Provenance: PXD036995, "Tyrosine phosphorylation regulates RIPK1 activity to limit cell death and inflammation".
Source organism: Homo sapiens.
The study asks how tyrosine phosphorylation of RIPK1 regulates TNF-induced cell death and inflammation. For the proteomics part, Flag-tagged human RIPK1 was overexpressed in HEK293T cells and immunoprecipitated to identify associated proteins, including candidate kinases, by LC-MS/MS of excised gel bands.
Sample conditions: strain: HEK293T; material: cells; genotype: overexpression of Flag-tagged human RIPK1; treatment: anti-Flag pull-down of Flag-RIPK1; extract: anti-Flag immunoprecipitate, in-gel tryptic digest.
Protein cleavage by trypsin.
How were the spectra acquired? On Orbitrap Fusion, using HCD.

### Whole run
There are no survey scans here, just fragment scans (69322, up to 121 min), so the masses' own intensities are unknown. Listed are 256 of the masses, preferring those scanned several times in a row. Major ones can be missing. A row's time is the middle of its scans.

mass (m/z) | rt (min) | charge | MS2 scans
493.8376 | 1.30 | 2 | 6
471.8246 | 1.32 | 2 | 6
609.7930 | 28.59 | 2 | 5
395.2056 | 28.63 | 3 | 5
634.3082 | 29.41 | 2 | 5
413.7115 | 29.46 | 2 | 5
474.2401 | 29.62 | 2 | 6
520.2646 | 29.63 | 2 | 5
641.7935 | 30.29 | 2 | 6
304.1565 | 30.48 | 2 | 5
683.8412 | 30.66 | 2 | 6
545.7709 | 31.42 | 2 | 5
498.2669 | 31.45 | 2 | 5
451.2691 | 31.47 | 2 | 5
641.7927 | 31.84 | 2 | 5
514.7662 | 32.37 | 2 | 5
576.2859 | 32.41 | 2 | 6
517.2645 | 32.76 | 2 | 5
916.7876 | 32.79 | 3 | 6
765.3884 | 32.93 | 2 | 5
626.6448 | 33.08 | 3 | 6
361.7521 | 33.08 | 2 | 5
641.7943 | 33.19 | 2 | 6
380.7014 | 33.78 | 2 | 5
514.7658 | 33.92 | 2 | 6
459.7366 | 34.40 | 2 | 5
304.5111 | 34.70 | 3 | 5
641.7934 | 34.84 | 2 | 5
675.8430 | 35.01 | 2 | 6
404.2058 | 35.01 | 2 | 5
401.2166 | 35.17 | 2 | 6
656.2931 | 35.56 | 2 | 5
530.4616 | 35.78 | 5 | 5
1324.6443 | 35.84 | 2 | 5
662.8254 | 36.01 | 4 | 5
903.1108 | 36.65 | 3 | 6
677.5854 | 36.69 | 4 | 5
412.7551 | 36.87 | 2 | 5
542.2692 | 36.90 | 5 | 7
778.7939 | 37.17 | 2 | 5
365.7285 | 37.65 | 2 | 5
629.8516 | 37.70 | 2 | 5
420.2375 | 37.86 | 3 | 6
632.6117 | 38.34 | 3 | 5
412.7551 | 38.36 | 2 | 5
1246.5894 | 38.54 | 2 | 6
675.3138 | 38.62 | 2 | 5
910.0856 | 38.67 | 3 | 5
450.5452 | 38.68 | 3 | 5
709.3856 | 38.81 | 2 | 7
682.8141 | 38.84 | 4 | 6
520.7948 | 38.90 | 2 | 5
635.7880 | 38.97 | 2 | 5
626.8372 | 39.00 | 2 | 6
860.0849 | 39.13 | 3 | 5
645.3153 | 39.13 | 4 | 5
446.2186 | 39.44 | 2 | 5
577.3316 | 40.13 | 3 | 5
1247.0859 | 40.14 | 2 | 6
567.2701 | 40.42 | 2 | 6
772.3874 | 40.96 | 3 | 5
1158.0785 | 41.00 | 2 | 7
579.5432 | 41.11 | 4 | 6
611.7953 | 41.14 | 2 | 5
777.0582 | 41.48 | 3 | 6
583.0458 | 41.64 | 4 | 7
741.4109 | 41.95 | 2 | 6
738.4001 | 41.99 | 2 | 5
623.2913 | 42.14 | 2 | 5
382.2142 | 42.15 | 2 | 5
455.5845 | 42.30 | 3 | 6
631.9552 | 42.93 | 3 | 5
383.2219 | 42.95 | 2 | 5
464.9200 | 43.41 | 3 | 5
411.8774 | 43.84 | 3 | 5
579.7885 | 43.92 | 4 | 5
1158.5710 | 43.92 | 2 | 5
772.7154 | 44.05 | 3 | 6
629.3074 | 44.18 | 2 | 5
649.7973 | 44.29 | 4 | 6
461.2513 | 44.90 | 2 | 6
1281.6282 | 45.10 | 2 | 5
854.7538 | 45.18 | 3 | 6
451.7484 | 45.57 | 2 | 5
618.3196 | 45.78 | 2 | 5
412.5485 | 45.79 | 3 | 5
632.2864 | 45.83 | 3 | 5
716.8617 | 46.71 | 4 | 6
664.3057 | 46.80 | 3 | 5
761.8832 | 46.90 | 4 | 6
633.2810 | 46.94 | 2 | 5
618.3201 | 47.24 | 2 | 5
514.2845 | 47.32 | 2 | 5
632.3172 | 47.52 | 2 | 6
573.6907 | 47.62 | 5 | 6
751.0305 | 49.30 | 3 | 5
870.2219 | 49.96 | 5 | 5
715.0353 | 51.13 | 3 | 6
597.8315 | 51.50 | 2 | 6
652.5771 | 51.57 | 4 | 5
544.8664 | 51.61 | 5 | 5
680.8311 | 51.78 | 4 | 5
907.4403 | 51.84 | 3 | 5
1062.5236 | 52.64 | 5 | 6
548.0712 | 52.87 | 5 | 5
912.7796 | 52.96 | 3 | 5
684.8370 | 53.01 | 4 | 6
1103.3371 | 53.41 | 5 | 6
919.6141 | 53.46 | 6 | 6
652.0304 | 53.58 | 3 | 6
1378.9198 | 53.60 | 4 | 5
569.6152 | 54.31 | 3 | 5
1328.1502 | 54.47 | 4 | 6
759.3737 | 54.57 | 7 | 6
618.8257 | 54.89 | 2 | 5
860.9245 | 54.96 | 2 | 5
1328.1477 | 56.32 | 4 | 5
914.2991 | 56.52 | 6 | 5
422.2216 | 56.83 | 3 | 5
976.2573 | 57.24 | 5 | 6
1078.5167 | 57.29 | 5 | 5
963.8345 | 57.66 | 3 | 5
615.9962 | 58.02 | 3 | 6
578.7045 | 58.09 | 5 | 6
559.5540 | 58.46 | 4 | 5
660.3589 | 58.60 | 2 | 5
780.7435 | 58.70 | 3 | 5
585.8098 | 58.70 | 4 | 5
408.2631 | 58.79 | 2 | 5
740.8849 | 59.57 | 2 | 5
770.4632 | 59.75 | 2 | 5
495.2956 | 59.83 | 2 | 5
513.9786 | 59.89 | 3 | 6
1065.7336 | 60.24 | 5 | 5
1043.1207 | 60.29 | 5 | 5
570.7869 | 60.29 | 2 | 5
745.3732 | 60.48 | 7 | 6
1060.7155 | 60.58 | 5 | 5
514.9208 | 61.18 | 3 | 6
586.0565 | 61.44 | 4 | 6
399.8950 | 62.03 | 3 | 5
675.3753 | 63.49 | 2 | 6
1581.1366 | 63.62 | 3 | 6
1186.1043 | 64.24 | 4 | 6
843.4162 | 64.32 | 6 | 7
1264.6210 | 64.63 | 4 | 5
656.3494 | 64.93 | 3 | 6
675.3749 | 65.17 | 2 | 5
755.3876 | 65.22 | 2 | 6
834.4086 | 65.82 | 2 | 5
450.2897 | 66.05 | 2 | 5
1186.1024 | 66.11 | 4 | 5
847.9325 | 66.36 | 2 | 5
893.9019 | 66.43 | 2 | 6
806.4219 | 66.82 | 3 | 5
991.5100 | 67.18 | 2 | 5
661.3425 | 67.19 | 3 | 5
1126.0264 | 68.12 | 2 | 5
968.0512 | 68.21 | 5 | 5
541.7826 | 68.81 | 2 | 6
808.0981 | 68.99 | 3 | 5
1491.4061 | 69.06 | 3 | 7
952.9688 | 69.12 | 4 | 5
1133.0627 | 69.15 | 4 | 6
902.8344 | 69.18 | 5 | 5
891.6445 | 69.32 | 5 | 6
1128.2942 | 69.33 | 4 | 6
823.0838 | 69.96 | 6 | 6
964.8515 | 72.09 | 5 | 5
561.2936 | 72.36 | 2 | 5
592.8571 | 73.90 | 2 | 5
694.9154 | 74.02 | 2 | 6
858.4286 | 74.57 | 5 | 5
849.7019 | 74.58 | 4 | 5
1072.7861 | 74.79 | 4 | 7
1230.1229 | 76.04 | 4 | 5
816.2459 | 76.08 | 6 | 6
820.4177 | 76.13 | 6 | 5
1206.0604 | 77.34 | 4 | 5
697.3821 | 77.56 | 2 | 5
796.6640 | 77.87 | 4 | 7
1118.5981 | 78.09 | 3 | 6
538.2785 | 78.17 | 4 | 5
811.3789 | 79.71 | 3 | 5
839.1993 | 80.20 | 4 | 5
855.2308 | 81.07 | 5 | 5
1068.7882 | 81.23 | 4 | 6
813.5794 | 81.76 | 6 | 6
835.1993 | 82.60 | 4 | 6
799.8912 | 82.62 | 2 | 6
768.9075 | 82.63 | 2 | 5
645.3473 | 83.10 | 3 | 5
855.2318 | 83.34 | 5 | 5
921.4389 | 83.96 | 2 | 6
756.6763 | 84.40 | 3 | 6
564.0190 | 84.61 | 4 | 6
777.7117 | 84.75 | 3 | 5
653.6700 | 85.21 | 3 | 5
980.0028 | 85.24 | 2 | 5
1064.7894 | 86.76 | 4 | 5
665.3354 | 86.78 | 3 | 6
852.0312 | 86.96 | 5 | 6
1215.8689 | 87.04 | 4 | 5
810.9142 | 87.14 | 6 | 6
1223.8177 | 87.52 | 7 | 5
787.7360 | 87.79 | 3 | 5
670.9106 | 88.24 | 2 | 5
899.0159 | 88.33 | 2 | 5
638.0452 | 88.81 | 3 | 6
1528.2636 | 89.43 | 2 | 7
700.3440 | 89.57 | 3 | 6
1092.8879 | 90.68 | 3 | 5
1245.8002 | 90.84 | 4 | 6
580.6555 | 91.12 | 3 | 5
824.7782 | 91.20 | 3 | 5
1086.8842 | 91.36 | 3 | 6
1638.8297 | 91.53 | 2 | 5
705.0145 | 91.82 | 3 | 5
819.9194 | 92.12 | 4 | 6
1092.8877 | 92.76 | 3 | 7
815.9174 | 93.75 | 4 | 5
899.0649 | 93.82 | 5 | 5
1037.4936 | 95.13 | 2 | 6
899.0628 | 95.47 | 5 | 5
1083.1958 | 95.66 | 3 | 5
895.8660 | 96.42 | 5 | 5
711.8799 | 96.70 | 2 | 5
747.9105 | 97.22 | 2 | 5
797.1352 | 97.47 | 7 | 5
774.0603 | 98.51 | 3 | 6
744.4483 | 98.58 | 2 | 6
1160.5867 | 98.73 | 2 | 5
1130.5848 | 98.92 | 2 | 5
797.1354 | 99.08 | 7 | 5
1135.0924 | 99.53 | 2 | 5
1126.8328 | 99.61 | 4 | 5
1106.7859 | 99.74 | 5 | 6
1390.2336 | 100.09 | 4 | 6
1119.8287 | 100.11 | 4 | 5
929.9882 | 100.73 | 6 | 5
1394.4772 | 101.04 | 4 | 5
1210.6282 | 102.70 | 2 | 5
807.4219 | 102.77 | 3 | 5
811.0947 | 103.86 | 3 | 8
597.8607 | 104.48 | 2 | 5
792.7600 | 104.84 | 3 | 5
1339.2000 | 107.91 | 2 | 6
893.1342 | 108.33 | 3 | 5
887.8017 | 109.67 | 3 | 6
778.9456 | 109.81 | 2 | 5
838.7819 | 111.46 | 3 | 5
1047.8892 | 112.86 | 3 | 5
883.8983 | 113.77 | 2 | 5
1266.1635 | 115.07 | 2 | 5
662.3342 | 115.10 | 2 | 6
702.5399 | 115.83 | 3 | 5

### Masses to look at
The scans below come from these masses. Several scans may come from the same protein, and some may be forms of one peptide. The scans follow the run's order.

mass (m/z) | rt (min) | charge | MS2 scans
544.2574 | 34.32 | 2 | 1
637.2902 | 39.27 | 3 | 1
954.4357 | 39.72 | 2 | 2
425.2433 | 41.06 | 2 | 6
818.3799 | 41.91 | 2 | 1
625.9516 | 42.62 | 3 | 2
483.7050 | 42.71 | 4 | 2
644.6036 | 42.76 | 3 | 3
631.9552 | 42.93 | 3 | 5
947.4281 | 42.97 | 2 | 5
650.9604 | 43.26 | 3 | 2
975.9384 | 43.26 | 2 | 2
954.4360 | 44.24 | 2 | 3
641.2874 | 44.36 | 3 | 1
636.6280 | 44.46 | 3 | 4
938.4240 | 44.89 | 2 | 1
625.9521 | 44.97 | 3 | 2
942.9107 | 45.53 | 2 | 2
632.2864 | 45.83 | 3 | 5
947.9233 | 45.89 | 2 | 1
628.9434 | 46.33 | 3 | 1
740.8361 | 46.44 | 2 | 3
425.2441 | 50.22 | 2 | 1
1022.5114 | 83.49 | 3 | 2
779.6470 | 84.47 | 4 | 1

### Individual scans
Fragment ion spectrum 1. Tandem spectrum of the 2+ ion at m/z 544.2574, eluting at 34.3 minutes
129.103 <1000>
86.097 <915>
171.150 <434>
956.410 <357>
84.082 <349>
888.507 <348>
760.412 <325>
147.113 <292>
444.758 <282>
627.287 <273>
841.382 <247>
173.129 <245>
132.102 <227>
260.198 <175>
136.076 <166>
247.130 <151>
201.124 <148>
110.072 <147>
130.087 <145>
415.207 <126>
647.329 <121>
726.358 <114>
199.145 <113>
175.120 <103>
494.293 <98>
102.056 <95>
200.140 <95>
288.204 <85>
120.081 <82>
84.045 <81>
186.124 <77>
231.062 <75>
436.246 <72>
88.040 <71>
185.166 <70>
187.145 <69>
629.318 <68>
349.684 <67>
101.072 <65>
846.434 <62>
Sequences that fit:
1. SGNRPDVDDI	very strong
Interpreted peaks:
132.102  y1
247.130  y2
415.207  b4
627.287  b6
726.358  b7
841.382  b8
956.410  b9
86.097  imm. L/I
88.040  imm. D

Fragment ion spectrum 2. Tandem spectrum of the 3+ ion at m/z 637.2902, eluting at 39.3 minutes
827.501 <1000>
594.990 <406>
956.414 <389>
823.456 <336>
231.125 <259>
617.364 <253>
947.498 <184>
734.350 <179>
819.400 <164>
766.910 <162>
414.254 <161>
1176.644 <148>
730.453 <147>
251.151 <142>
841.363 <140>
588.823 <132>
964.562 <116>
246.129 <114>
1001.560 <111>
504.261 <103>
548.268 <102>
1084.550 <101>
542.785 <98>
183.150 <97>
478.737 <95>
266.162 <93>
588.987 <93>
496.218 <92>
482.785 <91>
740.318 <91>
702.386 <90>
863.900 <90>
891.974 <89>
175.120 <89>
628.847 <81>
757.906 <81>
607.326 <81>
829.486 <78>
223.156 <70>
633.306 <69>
Sequences that fit:
1. SGNRPDVDDITEYC(+57.02)P(+15.99)R	very weak
Interpreted peaks:
175.120  y1
740.318  y5
841.363  y6
956.414  b9

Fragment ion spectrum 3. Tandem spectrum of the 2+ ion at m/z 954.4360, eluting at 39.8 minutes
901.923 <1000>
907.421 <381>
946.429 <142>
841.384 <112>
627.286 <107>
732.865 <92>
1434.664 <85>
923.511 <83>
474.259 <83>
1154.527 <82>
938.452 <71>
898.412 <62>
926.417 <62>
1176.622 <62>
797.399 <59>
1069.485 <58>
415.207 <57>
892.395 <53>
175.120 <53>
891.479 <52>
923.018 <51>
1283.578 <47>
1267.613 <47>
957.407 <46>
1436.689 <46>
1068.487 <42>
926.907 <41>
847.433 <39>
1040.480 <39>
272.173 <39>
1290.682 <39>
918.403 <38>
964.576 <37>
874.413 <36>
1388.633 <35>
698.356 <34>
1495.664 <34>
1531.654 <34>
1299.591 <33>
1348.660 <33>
Sequences that fit:
1. SGNRPDVDDITEYC(+71.04)PR	weak
Interpreted peaks:
175.120  y1
272.173  y2
415.207  b4
627.286  b6
841.384  b8
1299.591  b12
901.923  y15-H2O(2+)

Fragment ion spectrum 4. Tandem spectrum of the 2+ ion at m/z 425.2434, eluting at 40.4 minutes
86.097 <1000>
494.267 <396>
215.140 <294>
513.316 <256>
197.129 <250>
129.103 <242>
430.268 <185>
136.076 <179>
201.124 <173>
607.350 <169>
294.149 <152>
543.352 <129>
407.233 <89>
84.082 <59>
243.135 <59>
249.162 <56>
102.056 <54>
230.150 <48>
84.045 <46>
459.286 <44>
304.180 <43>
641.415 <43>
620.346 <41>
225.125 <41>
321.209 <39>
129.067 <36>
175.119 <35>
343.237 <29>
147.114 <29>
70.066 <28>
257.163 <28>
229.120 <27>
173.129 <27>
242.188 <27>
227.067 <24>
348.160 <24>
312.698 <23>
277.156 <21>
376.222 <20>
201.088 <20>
Sequences that fit:
1. EIISLM(+15.99)K	very strong
Interpreted peaks:
147.114  y1
294.149  y2
407.233  y3
494.267  y4
607.350  y5
304.180  y5(2+)
243.135  b2
129.103  y1-H2O
230.150  y2-CH4SO
343.237  y3-CH4SO
430.268  y4-CH4SO
543.352  y5-CH4SO
225.125  b2-H2O
102.056  a1
215.140  a2
173.129  int IS-CO
201.124  int IS
348.160  int SLM(+15.99)
84.045  imm. E-H2O
84.082  imm. K-NH3
86.097  imm. L/I

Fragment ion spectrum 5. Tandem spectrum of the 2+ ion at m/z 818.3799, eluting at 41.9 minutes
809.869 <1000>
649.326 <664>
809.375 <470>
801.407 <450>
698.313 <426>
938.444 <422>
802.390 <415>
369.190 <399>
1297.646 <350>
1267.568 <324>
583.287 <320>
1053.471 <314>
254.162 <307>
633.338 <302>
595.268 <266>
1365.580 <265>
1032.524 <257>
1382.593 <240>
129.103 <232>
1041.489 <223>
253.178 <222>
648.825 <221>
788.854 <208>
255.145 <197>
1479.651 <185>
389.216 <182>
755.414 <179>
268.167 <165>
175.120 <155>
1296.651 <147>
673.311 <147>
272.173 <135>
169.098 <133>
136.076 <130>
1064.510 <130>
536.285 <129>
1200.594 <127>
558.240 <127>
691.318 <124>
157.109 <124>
Sequences that fit:
1. RPDVDDITEYC(+57.02)PR	very strong
Interpreted peaks:
175.120  y1
272.173  y2
595.268  y4
938.444  y7
1053.471  y8
1267.568  y10
1382.593  y11
1479.651  y12
254.162  b2
369.190  b3
583.287  b5
698.313  b6
1041.489  b9
157.109  y1-H2O
255.145  y2-NH3
1365.580  y11-NH3
809.375  precursor-H2O(2+)
809.869  precursor-NH3(2+)
136.076  imm. Y

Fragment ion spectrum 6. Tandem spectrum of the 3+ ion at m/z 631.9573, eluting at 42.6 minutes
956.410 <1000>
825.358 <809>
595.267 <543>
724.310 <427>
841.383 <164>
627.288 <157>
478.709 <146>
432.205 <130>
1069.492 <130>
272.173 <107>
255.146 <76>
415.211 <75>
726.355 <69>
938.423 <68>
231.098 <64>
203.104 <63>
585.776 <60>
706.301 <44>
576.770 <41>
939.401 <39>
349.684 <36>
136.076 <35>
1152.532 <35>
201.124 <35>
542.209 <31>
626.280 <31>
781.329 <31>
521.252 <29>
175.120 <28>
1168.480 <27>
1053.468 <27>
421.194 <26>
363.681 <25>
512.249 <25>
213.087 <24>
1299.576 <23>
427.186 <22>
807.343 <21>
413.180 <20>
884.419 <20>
Relative to scan 5, this peptide measures about 258.10 Da heavier. The peaks in common include scan 5's y1, y2, y4 and y8. Moved by the same mass: that scan's b3 to 627.288 (b6 here), b5 to 841.383 (b8 here), b6 to 956.410 (b9 here), b9 to 1299.576 (b12 here).
Sequences that fit:
1. SGNRPDVDDITEYC(+57.02)PR	very strong
Interpreted peaks:
175.120  y1
272.173  y2
432.205  y3
595.267  y4
724.310  y5
825.358  y6
413.180  y6(2+)
1053.468  y8
415.211  b4
627.288  b6
726.355  b7
363.681  b7(2+)
841.383  b8
421.194  b8(2+)
956.410  b9
478.709  b9(2+)
1069.492  b10
585.776  b11(2+)
1299.576  b12
255.146  y2-NH3
706.301  y5-H2O
807.343  y6-H2O
1152.532  b11-H2O
576.770  b11-H2O(2+)
626.280  precursor-NH3(3+)
203.104  int TE-CO
213.087  int PD
231.098  int TE
427.186  int PDVD
542.209  int PDVDD
136.076  imm. Y

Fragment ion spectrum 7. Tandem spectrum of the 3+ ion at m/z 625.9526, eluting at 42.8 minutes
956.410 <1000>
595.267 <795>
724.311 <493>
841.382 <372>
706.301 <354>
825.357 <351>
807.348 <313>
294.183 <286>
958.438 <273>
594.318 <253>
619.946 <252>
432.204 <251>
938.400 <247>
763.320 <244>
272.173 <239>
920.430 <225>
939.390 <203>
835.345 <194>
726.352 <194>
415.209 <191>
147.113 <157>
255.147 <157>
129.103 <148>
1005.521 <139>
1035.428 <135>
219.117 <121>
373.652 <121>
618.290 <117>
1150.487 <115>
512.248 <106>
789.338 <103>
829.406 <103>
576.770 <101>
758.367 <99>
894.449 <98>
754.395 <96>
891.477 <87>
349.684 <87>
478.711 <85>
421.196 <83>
Against scan 6, this peptide measures about 18.01 Da lighter. The peaks in common include that scan's b8, b8(2+), b9, b9(2+), y2, y3, y4 and y5. Shifted by that mass, divided by the ion's charge: scan 6's b11(2+) to 576.770, y6 to 807.348.
Sequences that fit:
1. SGNRPDVDDIT(-18.01)EYC(+57.02)PR	strong
Interpreted peaks:
272.173  y2
432.204  y3
595.267  y4
724.311  y5
807.348  y6
920.430  y7
1150.487  y9
415.209  b4
726.352  b7
841.382  b8
421.196  b8(2+)
956.410  b9
478.711  b9(2+)
576.770  b11(2+)
255.147  y2-NH3
706.301  y5-H2O
789.338  y6-H2O
938.400  b9-H2O
939.390  b9-NH3
619.946  precursor-H2O(3+)

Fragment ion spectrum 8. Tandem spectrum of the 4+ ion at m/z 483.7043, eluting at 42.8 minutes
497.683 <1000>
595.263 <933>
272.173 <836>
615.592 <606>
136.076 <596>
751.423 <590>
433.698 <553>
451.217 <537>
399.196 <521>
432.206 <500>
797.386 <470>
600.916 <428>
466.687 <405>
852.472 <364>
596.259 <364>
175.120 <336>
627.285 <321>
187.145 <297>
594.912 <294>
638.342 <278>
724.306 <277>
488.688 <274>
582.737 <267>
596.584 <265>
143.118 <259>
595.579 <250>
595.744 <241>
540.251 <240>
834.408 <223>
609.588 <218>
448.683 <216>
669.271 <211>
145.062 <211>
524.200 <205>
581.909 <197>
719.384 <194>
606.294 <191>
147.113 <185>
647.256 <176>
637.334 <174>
Compared with scan 6, this peptide measures about 37.94 Da heavier. Shared peaks include scan 6's b6, y1, y2, y3, y4 and y5. Shifted by that mass, divided by the ion's charge: that scan's b9(2+) to 497.683.
Sequences that fit:
1. SGNRPDVDDITEYC(+57.02)PR with a calcium ion in place of two protons (+37.947 Da); the site is not settled	strong
Interpreted peaks:
175.120  y1
272.173  y2
432.206  y3
595.263  y4
724.306  y5
596.584  y14(3+)
615.592  y15(3+)
145.062  b2
627.285  b6
497.683  b9(2+)
669.271  b12(2+)
595.744  b11-H2O(2+)
136.076  imm. Y

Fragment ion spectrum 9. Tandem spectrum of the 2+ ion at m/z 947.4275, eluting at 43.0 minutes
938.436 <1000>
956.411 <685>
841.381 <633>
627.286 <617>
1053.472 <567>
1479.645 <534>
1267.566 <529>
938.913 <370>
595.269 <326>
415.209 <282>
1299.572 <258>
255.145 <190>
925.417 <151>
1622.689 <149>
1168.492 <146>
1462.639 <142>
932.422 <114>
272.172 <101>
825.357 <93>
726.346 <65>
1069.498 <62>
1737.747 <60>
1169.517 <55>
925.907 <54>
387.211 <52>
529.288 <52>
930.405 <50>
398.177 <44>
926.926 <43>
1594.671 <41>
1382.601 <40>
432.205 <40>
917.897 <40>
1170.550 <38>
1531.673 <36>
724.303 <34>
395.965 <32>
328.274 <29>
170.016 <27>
The same neutral mass as scan 6, in a different charge state and at about the same time. Shared peaks include scan 6's b10, b12, y2, y3, y4, y5, y6 and y8.
Sequences that fit:
1. SGNRPDVDDITEYC(+57.02)PR	very strong
Interpreted peaks:
272.172  y2
432.205  y3
595.269  y4
724.303  y5
825.357  y6
938.436  y7
1053.472  y8
1168.492  y9
1267.566  y10
1382.601  y11
1479.645  y12
415.209  b4
627.286  b6
726.346  b7
841.381  b8
956.411  b9
1069.498  b10
1170.550  b11
1299.572  b12
1462.639  b13
1622.689  b14
255.145  y2-NH3
398.177  b4-NH3
387.211  a4
938.913  precursor-NH3(2+)

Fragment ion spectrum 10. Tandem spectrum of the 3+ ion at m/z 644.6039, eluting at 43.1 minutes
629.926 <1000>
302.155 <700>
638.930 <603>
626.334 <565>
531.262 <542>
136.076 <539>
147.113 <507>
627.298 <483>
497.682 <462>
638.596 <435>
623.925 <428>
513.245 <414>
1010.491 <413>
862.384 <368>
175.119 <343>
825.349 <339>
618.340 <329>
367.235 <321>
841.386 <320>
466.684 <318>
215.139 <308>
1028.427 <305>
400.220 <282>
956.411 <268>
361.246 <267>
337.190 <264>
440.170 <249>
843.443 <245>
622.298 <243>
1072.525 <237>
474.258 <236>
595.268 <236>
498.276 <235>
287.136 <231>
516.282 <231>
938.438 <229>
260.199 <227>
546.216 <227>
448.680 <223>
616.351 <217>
Sequences that fit:
1. SGNRPDVDDITEYC(+57.02)PR with a calcium ion in place of two protons (+37.947 Da); the site is not settled	weak
Interpreted peaks:
175.119  y1
595.268  y4
825.349  y6
938.438  y7
546.216  y8(2+)
841.386  b8
497.682  b9(2+)
638.596  precursor-H2O(3+)
638.930  precursor-NH3(3+)
136.076  imm. Y

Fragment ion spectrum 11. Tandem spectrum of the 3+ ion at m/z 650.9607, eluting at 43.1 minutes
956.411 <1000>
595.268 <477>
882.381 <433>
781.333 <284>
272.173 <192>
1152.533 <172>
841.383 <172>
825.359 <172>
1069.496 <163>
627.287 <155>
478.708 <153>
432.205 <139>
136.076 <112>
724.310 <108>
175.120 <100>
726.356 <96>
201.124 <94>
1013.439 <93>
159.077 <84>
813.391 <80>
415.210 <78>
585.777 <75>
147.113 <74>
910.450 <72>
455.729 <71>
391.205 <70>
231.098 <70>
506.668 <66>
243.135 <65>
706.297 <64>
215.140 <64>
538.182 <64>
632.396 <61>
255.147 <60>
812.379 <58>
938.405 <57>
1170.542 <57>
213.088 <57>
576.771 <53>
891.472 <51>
Relative to scan 6, this peptide measures about 57.01 Da heavier. Recurring here: that scan's b9, b9(2+), b10, b11(2+), y1, y2, y3 and y4. Shifted by that mass: scan 6's y5 to 781.333, y6 to 882.381.
Sequences that fit:
1. SGNRPDVDDITE(+57.02)YC(+57.02)PR	strong
Interpreted peaks:
175.120  y1
272.173  y2
432.205  y3
595.268  y4
781.333  y5
882.381  y6
415.210  b4
627.287  b6
726.356  b7
841.383  b8
956.411  b9
478.708  b9(2+)
1069.496  b10
1170.542  b11
585.777  b11(2+)
255.147  y2-NH3
938.405  b9-H2O
1152.533  b11-H2O
576.771  b11-H2O(2+)
813.391  a8
213.088  int PD
215.140  int IT
136.076  imm. Y

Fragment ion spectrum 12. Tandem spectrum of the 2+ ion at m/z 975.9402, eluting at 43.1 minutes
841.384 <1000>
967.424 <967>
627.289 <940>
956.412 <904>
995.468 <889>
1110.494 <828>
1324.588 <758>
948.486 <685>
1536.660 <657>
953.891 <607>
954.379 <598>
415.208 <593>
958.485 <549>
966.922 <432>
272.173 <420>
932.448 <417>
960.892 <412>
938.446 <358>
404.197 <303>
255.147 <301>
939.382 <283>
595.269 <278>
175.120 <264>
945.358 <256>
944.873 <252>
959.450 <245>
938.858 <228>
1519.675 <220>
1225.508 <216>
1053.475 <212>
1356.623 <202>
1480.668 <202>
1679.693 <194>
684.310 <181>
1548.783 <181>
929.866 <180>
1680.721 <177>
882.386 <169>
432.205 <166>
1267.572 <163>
The same neutral mass as scan 11, at another charge and at about the same time. Shared peaks include scan 11's b6, b8, b9, y1, y2, y3, y4 and y6.
Sequences that fit:
1. SGNRPDVDDITE(+57.02)YC(+57.02)PR	moderate
Interpreted peaks:
175.120  y1
272.173  y2
432.205  y3
595.269  y4
882.386  y6
995.468  y7
1110.494  y8
1324.588  y10
1536.660  y12
415.208  b4
627.289  b6
841.384  b8
956.412  b9
1356.623  b12
1519.675  b13
1679.693  b14
255.147  y2-NH3
939.382  b9-NH3
967.424  precursor-NH3(2+)

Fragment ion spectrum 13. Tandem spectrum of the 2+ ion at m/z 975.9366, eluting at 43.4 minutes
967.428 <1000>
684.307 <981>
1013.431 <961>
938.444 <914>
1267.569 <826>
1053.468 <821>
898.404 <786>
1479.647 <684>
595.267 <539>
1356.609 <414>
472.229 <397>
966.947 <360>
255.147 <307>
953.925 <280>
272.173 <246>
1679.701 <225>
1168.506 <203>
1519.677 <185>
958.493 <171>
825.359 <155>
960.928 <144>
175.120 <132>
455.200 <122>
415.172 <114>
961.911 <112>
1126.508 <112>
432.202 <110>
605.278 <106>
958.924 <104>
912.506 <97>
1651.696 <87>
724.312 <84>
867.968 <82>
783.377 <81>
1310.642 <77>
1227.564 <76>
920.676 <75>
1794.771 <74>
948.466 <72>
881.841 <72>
The same neutral mass as scan 11, in a different charge state and at about the same time. A modification may sit on another residue here, which would move the fragments between the two sites. The peaks in common include that scan's y1, y2, y3 and y4.
Sequences that fit:
1. (+57.02)-SGNRPDVDDITEYC(+57.02)PR	moderate
Interpreted peaks:
175.120  y1
272.173  y2
432.202  y3
595.267  y4
724.312  y5
825.359  y6
938.444  y7
1053.468  y8
1168.506  y9
1267.569  y10
1479.647  y12
472.229  b4
684.307  b6
783.377  b7
898.404  b8
1013.431  b9
1126.508  b10
1227.564  b11
1356.609  b12
1519.677  b13
1679.701  b14
255.147  y2-NH3
455.200  b4-NH3
605.278  b11-H2O(2+)
967.428  precursor-NH3(2+)

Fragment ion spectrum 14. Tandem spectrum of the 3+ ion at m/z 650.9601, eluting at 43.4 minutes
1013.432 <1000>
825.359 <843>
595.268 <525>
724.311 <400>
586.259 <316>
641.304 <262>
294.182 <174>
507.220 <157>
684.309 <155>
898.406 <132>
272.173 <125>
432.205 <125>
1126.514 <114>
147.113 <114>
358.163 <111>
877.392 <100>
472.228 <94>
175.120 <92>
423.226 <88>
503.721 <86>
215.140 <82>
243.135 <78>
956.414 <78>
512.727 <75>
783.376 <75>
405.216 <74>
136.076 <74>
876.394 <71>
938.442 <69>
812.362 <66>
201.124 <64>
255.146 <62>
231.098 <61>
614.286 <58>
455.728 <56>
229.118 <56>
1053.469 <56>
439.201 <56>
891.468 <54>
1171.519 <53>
Same precursor as scan 11 and at about the same time. A modification may sit on another residue here, which would move the fragments between the two sites. Shared peaks include that scan's y1, y2, y3 and y4.
Sequences that fit:
1. (+57.02)-SGNRPDVDDITEYC(+57.02)PR	moderate
Interpreted peaks:
175.120  y1
272.173  y2
432.205  y3
595.268  y4
724.311  y5
825.359  y6
938.442  y7
1053.469  y8
472.228  b4
684.309  b6
783.376  b7
898.406  b8
1013.432  b9
507.220  b9(2+)
1126.514  b10
614.286  b11(2+)
255.146  y2-NH3
201.124  int DI-CO
215.140  int IT
229.118  int DI
231.098  int TE
136.076  imm. Y

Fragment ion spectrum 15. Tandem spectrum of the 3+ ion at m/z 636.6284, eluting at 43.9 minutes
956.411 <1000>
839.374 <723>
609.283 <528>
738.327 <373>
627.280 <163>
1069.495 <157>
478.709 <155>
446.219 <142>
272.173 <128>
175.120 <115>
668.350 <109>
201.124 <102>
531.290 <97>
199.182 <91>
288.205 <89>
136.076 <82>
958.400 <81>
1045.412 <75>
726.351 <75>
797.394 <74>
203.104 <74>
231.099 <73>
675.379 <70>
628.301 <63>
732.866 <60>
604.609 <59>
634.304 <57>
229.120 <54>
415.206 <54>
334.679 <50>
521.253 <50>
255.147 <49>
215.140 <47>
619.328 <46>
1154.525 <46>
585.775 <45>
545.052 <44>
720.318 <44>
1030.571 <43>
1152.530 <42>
Against scan 6, this peptide measures about 14.01 Da heavier. The peaks in common include that scan's b4, b7, b9, b9(2+), b10, b11(2+), y1 and y2. Moved by the same mass: that scan's y3 to 446.219, y4 to 609.283, y5 to 738.327, y6 to 839.374.
Sequences that fit:
1. SGNRPDVDDITEYC(+71.04)PR	strong
Interpreted peaks:
175.120  y1
272.173  y2
446.219  y3
609.283  y4
738.327  y5
839.374  y6
415.206  b4
726.351  b7
956.411  b9
478.709  b9(2+)
1069.495  b10
585.775  b11(2+)
255.147  y2-NH3
720.318  y5-H2O
1152.530  b11-H2O
201.124  int DI-CO
203.104  int TE-CO
215.140  int IT
229.120  int DI
231.099  int TE
136.076  imm. Y

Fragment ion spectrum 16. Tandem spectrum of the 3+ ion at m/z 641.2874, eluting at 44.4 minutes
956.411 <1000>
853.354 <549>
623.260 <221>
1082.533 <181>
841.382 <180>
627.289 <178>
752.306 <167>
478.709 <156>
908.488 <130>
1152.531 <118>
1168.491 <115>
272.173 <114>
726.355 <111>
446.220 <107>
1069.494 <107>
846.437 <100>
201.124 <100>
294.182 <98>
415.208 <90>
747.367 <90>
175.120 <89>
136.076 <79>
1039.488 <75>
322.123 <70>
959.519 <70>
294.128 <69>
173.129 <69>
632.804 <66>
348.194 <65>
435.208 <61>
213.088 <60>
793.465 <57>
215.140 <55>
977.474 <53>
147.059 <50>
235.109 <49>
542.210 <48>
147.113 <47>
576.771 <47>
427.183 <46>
Sequences that fit: unassigned

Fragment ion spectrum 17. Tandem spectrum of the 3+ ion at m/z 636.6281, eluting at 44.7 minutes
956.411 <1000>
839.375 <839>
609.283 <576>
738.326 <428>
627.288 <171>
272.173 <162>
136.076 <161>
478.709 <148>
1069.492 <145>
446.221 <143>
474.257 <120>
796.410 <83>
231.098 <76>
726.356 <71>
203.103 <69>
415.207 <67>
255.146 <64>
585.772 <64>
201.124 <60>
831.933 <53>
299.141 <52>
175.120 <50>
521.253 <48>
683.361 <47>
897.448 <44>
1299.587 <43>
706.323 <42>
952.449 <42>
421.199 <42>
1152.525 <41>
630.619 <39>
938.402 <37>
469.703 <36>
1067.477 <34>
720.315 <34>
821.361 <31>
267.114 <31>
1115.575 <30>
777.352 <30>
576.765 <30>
The same precursor as scan 15. Recurring here: scan 15's b10, b11(2+), y1, y2, y3, y4, y5 and y6.
Sequences that fit:
1. SGNRPDVDDITEYC(+71.04)PR	strong
Interpreted peaks:
175.120  y1
272.173  y2
446.221  y3
609.283  y4
738.326  y5
839.375  y6
415.207  b4
627.288  b6
726.356  b7
421.199  b8(2+)
956.411  b9
478.709  b9(2+)
1069.492  b10
585.772  b11(2+)
1299.587  b12
255.146  y2-NH3
720.315  y5-H2O
821.361  y6-H2O
938.402  b9-H2O
469.703  b9-H2O(2+)
1152.525  b11-H2O
576.765  b11-H2O(2+)
630.619  precursor-H2O(3+)
203.103  int TE-CO
231.098  int TE
136.076  imm. Y

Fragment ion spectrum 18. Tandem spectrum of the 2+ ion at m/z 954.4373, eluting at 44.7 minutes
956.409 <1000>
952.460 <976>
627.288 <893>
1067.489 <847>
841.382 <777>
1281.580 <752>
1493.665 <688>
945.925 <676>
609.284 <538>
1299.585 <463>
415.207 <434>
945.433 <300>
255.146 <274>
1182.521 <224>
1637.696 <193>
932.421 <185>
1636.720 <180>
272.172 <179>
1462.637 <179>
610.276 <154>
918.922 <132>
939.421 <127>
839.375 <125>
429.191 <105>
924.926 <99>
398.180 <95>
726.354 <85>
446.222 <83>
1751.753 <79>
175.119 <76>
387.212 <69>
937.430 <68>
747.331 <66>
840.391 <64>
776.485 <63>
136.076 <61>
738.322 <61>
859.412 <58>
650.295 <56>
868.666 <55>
The same neutral mass as scan 17, in a different charge state and at about the same time. The peaks in common include that scan's b9, b12, y1, y2, y3, y4, y5 and y6.
Sequences that fit:
1. SGNRPDVDDITEYC(+71.04)PR	strong
Interpreted peaks:
175.119  y1
272.172  y2
446.222  y3
609.284  y4
738.322  y5
839.375  y6
952.460  y7
1067.489  y8
1182.521  y9
1281.580  y10
1493.665  y12
747.331  y12(2+)
415.207  b4
627.288  b6
726.354  b7
841.382  b8
956.409  b9
1299.585  b12
650.295  b12(2+)
1462.637  b13
255.146  y2-NH3
429.191  y3-NH3
398.180  b4-NH3
387.212  a4
945.433  precursor-H2O(2+)
945.925  precursor-NH3(2+)
136.076  imm. Y

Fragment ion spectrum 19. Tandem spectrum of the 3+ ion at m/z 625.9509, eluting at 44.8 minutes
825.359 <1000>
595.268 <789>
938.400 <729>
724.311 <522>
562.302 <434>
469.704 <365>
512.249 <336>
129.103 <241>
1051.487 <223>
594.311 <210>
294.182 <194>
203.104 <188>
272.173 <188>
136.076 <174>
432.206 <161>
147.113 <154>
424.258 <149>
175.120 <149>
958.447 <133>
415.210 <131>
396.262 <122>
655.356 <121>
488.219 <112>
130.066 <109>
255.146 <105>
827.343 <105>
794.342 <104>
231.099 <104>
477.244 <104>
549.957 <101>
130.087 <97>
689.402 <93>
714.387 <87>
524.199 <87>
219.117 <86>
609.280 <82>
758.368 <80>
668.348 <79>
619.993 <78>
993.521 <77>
Same precursor as scan 7, but 2 min later. A modification may sit on another residue here, which would move the fragments between the two sites. The peaks in common include scan 7's b4, y2, y3, y4 and y5.
Sequences that fit:
1. SGNRPD(-18.01)VDDITEYC(+57.02)PR	moderate
2. SGNRPDVD(-18.01)DITEYC(+57.02)PR	very weak
3. SGNRPDVDD(-18.01)ITEYC(+57.02)PR	very weak
4. S(-18.01)GNRPDVDDITEYC(+57.02)PR	very weak
Interpreted peaks, taking the likeliest candidate:
175.120  y1
272.173  y2
432.206  y3
595.268  y4
724.311  y5
825.359  y6
415.210  b4
609.280  b6
938.400  b9
469.704  b9(2+)
1051.487  b10
255.146  y2-NH3
203.104  int TE-CO
231.099  int TE
524.199  int PD(-18.01)VDD
136.076  imm. Y

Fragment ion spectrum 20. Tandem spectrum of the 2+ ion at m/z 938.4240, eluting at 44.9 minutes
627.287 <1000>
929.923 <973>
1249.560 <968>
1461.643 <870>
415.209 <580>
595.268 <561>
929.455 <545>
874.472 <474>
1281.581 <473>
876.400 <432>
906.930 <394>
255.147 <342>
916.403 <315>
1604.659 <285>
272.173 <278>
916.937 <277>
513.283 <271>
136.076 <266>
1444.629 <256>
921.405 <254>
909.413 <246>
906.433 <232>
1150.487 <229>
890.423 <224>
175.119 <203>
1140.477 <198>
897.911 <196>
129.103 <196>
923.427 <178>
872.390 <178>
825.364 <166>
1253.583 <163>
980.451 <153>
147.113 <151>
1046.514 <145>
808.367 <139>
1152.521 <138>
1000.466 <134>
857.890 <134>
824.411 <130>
Sequences that fit:
1. SGNRPDVD(-18.01)DITEYC(+57.02)PR	weak
2. SGNRPDVDD(-18.01)ITEYC(+57.02)PR	weak
Interpreted peaks, taking the likeliest candidate:
175.119  y1
272.173  y2
595.268  y4
825.364  y6
1150.487  y9
1249.560  y10
1461.643  y12
415.209  b4
627.287  b6
1152.521  b11
1281.581  b12
1444.629  b13
1604.659  b14
255.147  y2-NH3
921.405  y7-NH3
857.890  y14-NH3(2+)
1253.583  a12
929.923  precursor-NH3(2+)
136.076  imm. Y

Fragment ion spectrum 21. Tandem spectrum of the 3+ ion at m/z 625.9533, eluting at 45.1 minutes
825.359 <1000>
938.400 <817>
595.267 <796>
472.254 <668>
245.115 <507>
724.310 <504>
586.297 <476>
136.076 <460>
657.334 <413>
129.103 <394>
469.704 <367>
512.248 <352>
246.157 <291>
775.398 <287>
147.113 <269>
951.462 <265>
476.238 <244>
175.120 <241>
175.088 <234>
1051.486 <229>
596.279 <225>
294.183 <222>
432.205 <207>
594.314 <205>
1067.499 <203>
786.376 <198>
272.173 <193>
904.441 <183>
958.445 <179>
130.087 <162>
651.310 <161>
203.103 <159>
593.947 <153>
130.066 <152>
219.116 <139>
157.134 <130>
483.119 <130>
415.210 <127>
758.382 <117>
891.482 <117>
Sequences that fit:
1. SGNRPD(-18.01)VDDITEYC(+57.02)PR	very weak
2. SGNRPDVD(-18.01)DITEYC(+57.02)PR	very weak
3. SGNRPDVDD(-18.01)ITEYC(+57.02)PR	very weak
Interpreted peaks, taking the likeliest candidate:
175.120  y1
272.173  y2
432.205  y3
595.267  y4
724.310  y5
825.359  y6
415.210  b4
938.400  b9
469.704  b9(2+)
1051.486  b10
136.076  imm. Y

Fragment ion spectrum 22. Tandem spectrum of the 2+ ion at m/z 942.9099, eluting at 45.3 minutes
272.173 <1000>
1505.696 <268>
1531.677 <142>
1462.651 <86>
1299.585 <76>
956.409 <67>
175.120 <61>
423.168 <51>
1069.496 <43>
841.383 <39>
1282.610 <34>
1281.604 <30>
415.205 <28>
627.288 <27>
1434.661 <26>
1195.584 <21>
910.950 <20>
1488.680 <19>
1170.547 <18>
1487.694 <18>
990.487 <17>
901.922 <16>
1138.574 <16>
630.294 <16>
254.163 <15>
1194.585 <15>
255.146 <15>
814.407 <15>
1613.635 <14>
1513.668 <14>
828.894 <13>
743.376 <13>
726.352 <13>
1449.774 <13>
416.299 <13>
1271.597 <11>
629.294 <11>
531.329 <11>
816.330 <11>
Relative to scan 9, this peptide measures about 9.04 Da lighter. The peaks in common include scan 9's b7, b8, b9, b10, b11, b12, b13 and y2. Moved by the same mass: scan 9's b14 to 1613.635, y3 to 423.168, y6 to 816.330.
Sequences that fit:
1. SGNRPDVDDITEYC(+47.98)PR	strong
Interpreted peaks:
175.120  y1
272.173  y2
423.168  y3
816.330  y6
415.205  b4
627.288  b6
726.352  b7
841.383  b8
956.409  b9
1069.496  b10
1170.547  b11
1299.585  b12
1462.651  b13
1613.635  b14
254.163  y2-H2O
255.146  y2-NH3
1271.597  a12
1434.661  a13

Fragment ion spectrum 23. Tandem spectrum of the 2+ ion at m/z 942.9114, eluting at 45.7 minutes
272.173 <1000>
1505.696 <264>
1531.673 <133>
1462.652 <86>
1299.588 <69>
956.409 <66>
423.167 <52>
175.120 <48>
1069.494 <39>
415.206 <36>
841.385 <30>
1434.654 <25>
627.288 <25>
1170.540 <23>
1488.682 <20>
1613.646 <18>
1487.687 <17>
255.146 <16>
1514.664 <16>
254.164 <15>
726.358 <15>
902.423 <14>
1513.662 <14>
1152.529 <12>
Same precursor as scan 22 and at about the same time. Recurring here: scan 22's b10, b11, b12, b13, b14, y1, y2 and y3.
Sequences that fit:
1. SGNRPDVDDITEYC(+47.98)PR	strong
Interpreted peaks:
175.120  y1
272.173  y2
423.167  y3
415.206  b4
627.288  b6
726.358  b7
841.385  b8
956.409  b9
1069.494  b10
1170.540  b11
1299.588  b12
1462.652  b13
1613.646  b14
254.164  y2-H2O
255.146  y2-NH3
1152.529  b11-H2O
1434.654  a13

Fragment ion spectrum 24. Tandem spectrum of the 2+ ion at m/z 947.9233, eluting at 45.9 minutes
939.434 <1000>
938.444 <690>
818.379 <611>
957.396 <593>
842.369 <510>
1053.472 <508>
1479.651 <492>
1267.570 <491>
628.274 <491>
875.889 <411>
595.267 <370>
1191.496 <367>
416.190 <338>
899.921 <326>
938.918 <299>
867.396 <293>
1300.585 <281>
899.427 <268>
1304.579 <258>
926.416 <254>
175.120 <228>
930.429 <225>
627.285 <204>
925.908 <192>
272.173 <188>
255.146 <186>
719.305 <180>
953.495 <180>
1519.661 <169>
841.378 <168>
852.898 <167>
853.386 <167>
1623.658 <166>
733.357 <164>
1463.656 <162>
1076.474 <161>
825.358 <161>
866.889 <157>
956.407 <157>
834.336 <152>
Compared with scan 6, the neutral mass is about 0.98 Da heavier. Shared peaks include scan 6's y1, y2, y4, y6 and y8. Moved by the same mass: that scan's b4 to 416.190, b6 to 628.274, b8 to 842.369, b9 to 957.396.
Sequences that fit:
1. SGN(+0.98)RPDVDDITEYC(+57.02)PR	very strong
Interpreted peaks:
175.120  y1
272.173  y2
595.267  y4
825.358  y6
938.444  y7
1053.472  y8
1267.570  y10
1479.651  y12
818.379  y13(2+)
875.889  y14(2+)
416.190  b4
628.274  b6
842.369  b8
957.396  b9
1623.658  b14
255.146  y2-NH3
866.889  y14-H2O(2+)
938.918  precursor-H2O(2+)
867.396  y14-H2O(2+) iso1

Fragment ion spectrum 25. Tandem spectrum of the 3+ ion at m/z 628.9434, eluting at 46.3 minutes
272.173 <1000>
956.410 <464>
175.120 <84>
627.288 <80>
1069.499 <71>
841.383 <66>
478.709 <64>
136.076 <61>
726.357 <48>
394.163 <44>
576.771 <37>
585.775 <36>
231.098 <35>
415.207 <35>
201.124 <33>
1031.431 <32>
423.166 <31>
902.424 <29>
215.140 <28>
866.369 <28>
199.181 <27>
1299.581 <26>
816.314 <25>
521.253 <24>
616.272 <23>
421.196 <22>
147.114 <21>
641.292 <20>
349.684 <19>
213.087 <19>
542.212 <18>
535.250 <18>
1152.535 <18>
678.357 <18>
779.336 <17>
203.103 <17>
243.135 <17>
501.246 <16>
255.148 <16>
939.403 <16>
The same neutral mass as scan 23, at another charge. The peaks in common include scan 23's b7, b8, b9, b10, b12, y1, y2 and y3.
Sequences that fit:
1. SGNRPDVDDITEYC(+47.98)PR	strong
Interpreted peaks:
175.120  y1
272.173  y2
423.166  y3
816.314  y6
415.207  b4
627.288  b6
726.357  b7
841.383  b8
421.196  b8(2+)
956.410  b9
478.709  b9(2+)
1069.499  b10
535.250  b10(2+)
585.775  b11(2+)
1299.581  b12
255.148  y2-NH3
1152.535  b11-H2O
576.771  b11-H2O(2+)
641.292  b12-H2O(2+)
203.103  int TE-CO
213.087  int PD
215.140  int IT
231.098  int TE
394.163  int TEY
542.212  int PDVDD
136.076  imm. Y

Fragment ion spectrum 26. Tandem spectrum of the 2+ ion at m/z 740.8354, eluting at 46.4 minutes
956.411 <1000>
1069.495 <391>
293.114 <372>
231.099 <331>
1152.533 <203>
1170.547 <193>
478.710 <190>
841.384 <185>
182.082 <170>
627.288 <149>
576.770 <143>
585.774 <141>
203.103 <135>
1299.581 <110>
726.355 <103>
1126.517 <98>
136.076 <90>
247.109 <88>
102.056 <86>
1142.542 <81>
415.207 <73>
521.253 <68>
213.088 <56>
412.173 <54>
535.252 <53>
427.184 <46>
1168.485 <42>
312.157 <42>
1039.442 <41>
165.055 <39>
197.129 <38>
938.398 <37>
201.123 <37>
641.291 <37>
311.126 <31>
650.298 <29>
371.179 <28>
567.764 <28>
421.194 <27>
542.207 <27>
Against scan 1, the neutral mass is about 393.16 Da heavier. Recurring here: that scan's b4, b6, b7, b8 and b9.
Sequences that fit:
1. SGNRPDVDDITEY	very strong
Interpreted peaks:
182.082  y1
311.126  y2
412.173  y3
415.207  b4
627.288  b6
726.355  b7
841.384  b8
421.194  b8(2+)
956.411  b9
478.710  b9(2+)
1069.495  b10
535.252  b10(2+)
1170.547  b11
585.774  b11(2+)
1299.581  b12
650.298  b12(2+)
293.114  y2-H2O
938.398  b9-H2O
1152.533  b11-H2O
576.770  b11-H2O(2+)
641.291  b12-H2O(2+)
1142.542  a11
203.103  int TE-CO
213.088  int PD
231.099  int TE
312.157  int PDV
427.184  int PDVD
102.056  imm. E
136.076  imm. Y

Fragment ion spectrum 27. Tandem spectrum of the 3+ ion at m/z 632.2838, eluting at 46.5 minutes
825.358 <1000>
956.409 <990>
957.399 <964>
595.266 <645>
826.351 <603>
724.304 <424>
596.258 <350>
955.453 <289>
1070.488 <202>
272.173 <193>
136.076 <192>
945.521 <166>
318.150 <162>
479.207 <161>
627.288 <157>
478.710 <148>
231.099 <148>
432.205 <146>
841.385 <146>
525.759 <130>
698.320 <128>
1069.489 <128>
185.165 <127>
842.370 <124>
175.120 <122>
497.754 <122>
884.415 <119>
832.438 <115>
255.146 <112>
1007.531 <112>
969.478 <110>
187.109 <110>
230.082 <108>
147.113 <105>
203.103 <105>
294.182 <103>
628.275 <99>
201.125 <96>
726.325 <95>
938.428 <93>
Sequences that fit:
1. SGNRPDVDDITEYC(+57.02)PR selected as M+1	very weak
2. SGN(+0.98)RPDVDDITEYC(+57.02)PR	very weak
Interpreted peaks, taking the likeliest candidate:
175.120  y1
272.173  y2
432.205  y3
595.266  y4
724.304  y5
825.358  y6
627.288  b6
841.385  b8
956.409  b9
478.710  b9(2+)
1069.489  b10
255.146  y2-NH3
203.103  int TE-CO
231.099  int TE
136.076  imm. Y
479.207  b9(2+) iso1
1070.488  b10 iso1

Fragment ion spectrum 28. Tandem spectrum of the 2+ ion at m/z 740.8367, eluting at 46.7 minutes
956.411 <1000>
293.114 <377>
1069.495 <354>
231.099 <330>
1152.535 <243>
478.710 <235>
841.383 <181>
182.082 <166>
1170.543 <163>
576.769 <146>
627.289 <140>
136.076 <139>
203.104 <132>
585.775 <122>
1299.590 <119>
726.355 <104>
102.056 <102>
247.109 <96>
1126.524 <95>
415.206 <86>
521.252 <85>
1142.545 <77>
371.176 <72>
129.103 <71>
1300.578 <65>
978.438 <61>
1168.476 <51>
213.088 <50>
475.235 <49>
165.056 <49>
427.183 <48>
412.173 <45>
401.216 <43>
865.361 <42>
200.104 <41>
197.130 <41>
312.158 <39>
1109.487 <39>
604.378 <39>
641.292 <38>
The same precursor as scan 26 and at about the same time. The peaks in common include scan 26's b9, b9(2+), b10, b11, b11(2+), b12, y1 and y3.
Sequences that fit:
1. SGNRPDVDDITEY	very strong
Interpreted peaks:
182.082  y1
412.173  y3
415.206  b4
627.289  b6
726.355  b7
841.383  b8
956.411  b9
478.710  b9(2+)
1069.495  b10
1170.543  b11
585.775  b11(2+)
1299.590  b12
293.114  y2-H2O
1152.535  b11-H2O
576.769  b11-H2O(2+)
641.292  b12-H2O(2+)
1142.545  a11
203.104  int TE-CO
213.088  int PD
231.099  int TE
312.158  int PDV
427.183  int PDVD
102.056  imm. E
136.076  imm. Y

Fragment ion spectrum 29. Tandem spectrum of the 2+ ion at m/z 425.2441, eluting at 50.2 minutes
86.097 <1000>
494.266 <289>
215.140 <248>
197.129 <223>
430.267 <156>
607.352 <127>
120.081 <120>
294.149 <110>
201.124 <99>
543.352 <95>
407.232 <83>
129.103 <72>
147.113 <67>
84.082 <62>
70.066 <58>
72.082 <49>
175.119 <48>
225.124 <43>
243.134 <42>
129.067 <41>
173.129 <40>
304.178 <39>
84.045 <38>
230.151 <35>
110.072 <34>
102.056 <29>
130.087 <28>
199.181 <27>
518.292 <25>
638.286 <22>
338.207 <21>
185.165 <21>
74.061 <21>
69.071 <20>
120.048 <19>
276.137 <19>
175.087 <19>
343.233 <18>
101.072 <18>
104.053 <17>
The same precursor as scan 4, but 10 min later. The peaks in common include scan 4's b2, y1, y2, y3, y4, y5 and y5(2+).
Sequences that fit:
1. EIISLM(+15.99)K	very strong
Interpreted peaks:
147.113  y1
294.149  y2
407.232  y3
494.266  y4
607.352  y5
304.178  y5(2+)
243.134  b2
129.103  y1-H2O
130.087  y1-NH3
230.151  y2-CH4SO
276.137  y2-H2O
343.233  y3-CH4SO
430.267  y4-CH4SO
543.352  y5-CH4SO
225.124  b2-H2O
338.207  b3-H2O
102.056  a1
215.140  a2
173.129  int IS-CO
201.124  int IS
84.045  imm. E-H2O
84.082  imm. K-NH3
86.097  imm. L/I
104.053  imm. M

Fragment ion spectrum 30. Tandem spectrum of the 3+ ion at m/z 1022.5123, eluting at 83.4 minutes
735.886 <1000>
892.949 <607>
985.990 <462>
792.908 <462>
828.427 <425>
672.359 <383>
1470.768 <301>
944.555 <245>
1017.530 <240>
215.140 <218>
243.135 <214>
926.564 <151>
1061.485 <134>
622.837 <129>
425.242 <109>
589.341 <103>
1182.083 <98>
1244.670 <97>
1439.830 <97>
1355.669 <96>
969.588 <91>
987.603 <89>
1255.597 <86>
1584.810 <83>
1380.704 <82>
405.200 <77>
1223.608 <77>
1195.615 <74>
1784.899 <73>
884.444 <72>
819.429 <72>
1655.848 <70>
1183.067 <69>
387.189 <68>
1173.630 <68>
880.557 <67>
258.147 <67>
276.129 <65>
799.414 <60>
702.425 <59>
Sequences that fit:
1. EIISLM(+15.99)KLC(+47.98)WEANPEARPTFPGIEEK	strong
Interpreted peaks:
405.200  y3
672.359  y6
819.429  y7
1017.530  y9
1173.630  y10
1244.670  y11
622.837  y11(2+)
1470.768  y13
735.886  y13(2+)
1584.810  y14
792.908  y14(2+)
1655.848  y15
828.427  y15(2+)
1784.899  y16
892.949  y16(2+)
985.990  y17(2+)
1061.485  y18(2+)
1182.083  y20(2+)
1255.597  y21(2+)
243.135  b2
944.555  b8
258.147  y2-H2O
387.189  y3-H2O
884.444  y16-NH3(2+)
425.242  b4-H2O
880.557  b8-CH4SO
215.140  a2

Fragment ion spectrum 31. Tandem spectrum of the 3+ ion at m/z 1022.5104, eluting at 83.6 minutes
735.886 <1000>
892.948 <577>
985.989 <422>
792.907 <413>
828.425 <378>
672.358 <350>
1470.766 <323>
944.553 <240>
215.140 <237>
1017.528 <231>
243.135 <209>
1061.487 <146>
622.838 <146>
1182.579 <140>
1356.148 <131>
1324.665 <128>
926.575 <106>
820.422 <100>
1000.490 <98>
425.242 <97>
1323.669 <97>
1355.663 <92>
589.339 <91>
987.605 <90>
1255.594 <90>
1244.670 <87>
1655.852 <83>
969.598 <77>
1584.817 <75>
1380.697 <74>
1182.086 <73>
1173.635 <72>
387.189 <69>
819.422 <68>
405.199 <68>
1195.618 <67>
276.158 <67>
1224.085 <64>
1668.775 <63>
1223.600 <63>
Same precursor as scan 30 and at about the same time. The peaks in common include scan 30's y14(2+), y15, y15(2+), y16(2+), y17(2+), y18(2+), y20(2+) and y21(2+).
Sequences that fit:
1. EIISLM(+15.99)KLC(+47.98)WEANPEARPTFPGIEEK	strong
Interpreted peaks:
276.158  y2
405.199  y3
672.358  y6
819.422  y7
1017.528  y9
1173.635  y10
1244.670  y11
622.838  y11(2+)
1470.766  y13
735.886  y13(2+)
1584.817  y14
792.907  y14(2+)
1655.852  y15
828.425  y15(2+)
892.948  y16(2+)
985.989  y17(2+)
1061.487  y18(2+)
1182.086  y20(2+)
1255.594  y21(2+)
1355.663  y23(2+)
243.135  b2
944.553  b8
387.189  y3-H2O
1223.600  y21-CH4SO(2+)
425.242  b4-H2O
215.140  a2
1182.579  y20(2+) iso1

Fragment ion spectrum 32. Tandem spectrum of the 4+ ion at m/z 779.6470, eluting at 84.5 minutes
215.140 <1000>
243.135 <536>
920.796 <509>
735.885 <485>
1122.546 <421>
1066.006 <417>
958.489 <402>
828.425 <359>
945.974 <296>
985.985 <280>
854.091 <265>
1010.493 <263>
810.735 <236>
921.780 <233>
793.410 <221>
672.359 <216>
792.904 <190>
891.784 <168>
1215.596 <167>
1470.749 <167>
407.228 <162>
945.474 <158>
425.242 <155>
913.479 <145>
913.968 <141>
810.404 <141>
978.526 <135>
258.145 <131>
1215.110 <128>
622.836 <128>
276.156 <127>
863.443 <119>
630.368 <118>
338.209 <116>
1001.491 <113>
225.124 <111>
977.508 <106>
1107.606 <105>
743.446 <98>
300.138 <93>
Against scan 30, the neutral mass is about 50.04 Da heavier. The peaks in common include scan 30's b2, y6, y11(2+), y13, y13(2+), y14(2+), y15(2+) and y17(2+).
Sequences that fit:
1. EIISLMK(+57.02)LC(+57.02)WEANPEARPTFPGIEEK	strong
Interpreted peaks:
276.156  y2
672.359  y6
622.836  y11(2+)
1470.749  y13
735.885  y13(2+)
792.904  y14(2+)
828.425  y15(2+)
985.985  y17(2+)
1066.006  y18(2+)
1122.546  y19(2+)
1215.110  y20(2+)
810.404  y20(3+)
854.091  y21(3+)
891.784  y22(3+)
920.796  y23(3+)
958.489  y24(3+)
243.135  b2
258.145  y2-H2O
225.124  b2-H2O
338.209  b3-H2O
425.242  b4-H2O
215.140  a2
793.410  y14(2+) iso1
810.735  y20(3+) iso1

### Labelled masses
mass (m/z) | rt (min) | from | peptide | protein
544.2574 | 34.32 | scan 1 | SGNRPDVDDI | RIPK1
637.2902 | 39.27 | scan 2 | SGNRPDVDDITEYC(+57.02)P(+15.99)R (only a guess) | RIPK1, if the peptide is right
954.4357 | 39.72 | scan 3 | SGNRPDVDDITEYC(+71.04)PR (only a guess) | RIPK1, if the peptide is right
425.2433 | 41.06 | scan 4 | EIISLM(+15.99)K | RIPK1
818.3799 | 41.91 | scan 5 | RPDVDDITEYC(+57.02)PR | RIPK1
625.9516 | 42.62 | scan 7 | SGNRPDVDDIT(-18.01)EYC(+57.02)PR | RIPK1
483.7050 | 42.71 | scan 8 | SGNRPDVDDITEYC(+57.02)PR with a calcium ion in place of two protons (+37.947 Da) (unlocalised) | RIPK1
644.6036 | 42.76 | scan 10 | SGNRPDVDDITEYC(+57.02)PR + a calcium ion in place of two protons (+37.947 Da) (site open) (only a guess) | RIPK1, if the peptide is right
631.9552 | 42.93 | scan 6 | SGNRPDVDDITEYC(+57.02)PR | RIPK1
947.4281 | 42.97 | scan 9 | SGNRPDVDDITEYC(+57.02)PR | RIPK1
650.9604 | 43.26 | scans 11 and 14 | SGNRPDVDDITE(+57.02)YC(+57.02)PR | RIPK1
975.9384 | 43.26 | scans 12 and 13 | SGNRPDVDDITE(+57.02)YC(+57.02)PR (uncertain) | RIPK1, if the peptide is right
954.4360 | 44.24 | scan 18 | SGNRPDVDDITEYC(+71.04)PR | RIPK1
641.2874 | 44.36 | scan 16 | unknown | -
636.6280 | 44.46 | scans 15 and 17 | SGNRPDVDDITEYC(+71.04)PR | RIPK1
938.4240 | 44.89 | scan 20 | SGNRPDVD(-18.01)DITEYC(+57.02)PR (site uncertain) | RIPK1
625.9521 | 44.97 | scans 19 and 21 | SGNRPD(-18.01)VDDITEYC(+57.02)PR (site uncertain) | RIPK1
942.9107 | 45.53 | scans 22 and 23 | SGNRPDVDDITEYC(+47.98)PR | RIPK1
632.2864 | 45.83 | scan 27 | SGNRPDVDDITEYC(+57.02)PR selected as M+1 (only a guess) | RIPK1, if the peptide is right
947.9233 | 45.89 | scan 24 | SGN(+0.98)RPDVDDITEYC(+57.02)PR | RIPK1
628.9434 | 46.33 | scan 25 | SGNRPDVDDITEYC(+47.98)PR | RIPK1
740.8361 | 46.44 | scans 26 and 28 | SGNRPDVDDITEY | RIPK1
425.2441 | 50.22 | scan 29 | EIISLM(+15.99)K | RIPK1
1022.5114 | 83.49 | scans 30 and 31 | EIISLM(+15.99)KLC(+47.98)WEANPEARPTFPGIEEK | RIPK1
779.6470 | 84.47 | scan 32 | EIISLMK(+57.02)LC(+57.02)WEANPEARPTFPGIEEK | RIPK1

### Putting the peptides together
- Scans 1, 4, 5, 6, 7, 8, 9, 11, 15, 17, 18, 19, 20, 21, 22, 23, 24, 25, 26, 28, 29, 30, 31 and 32: 6 peptides of Receptor-interacting serine/threonine-protein kinase 1 (RIPK1, Q13546). These scans cover residues 243-284 of its 671 residues. Scans 2, 3, 10, 12, 13, 14 and 27 may belong here too.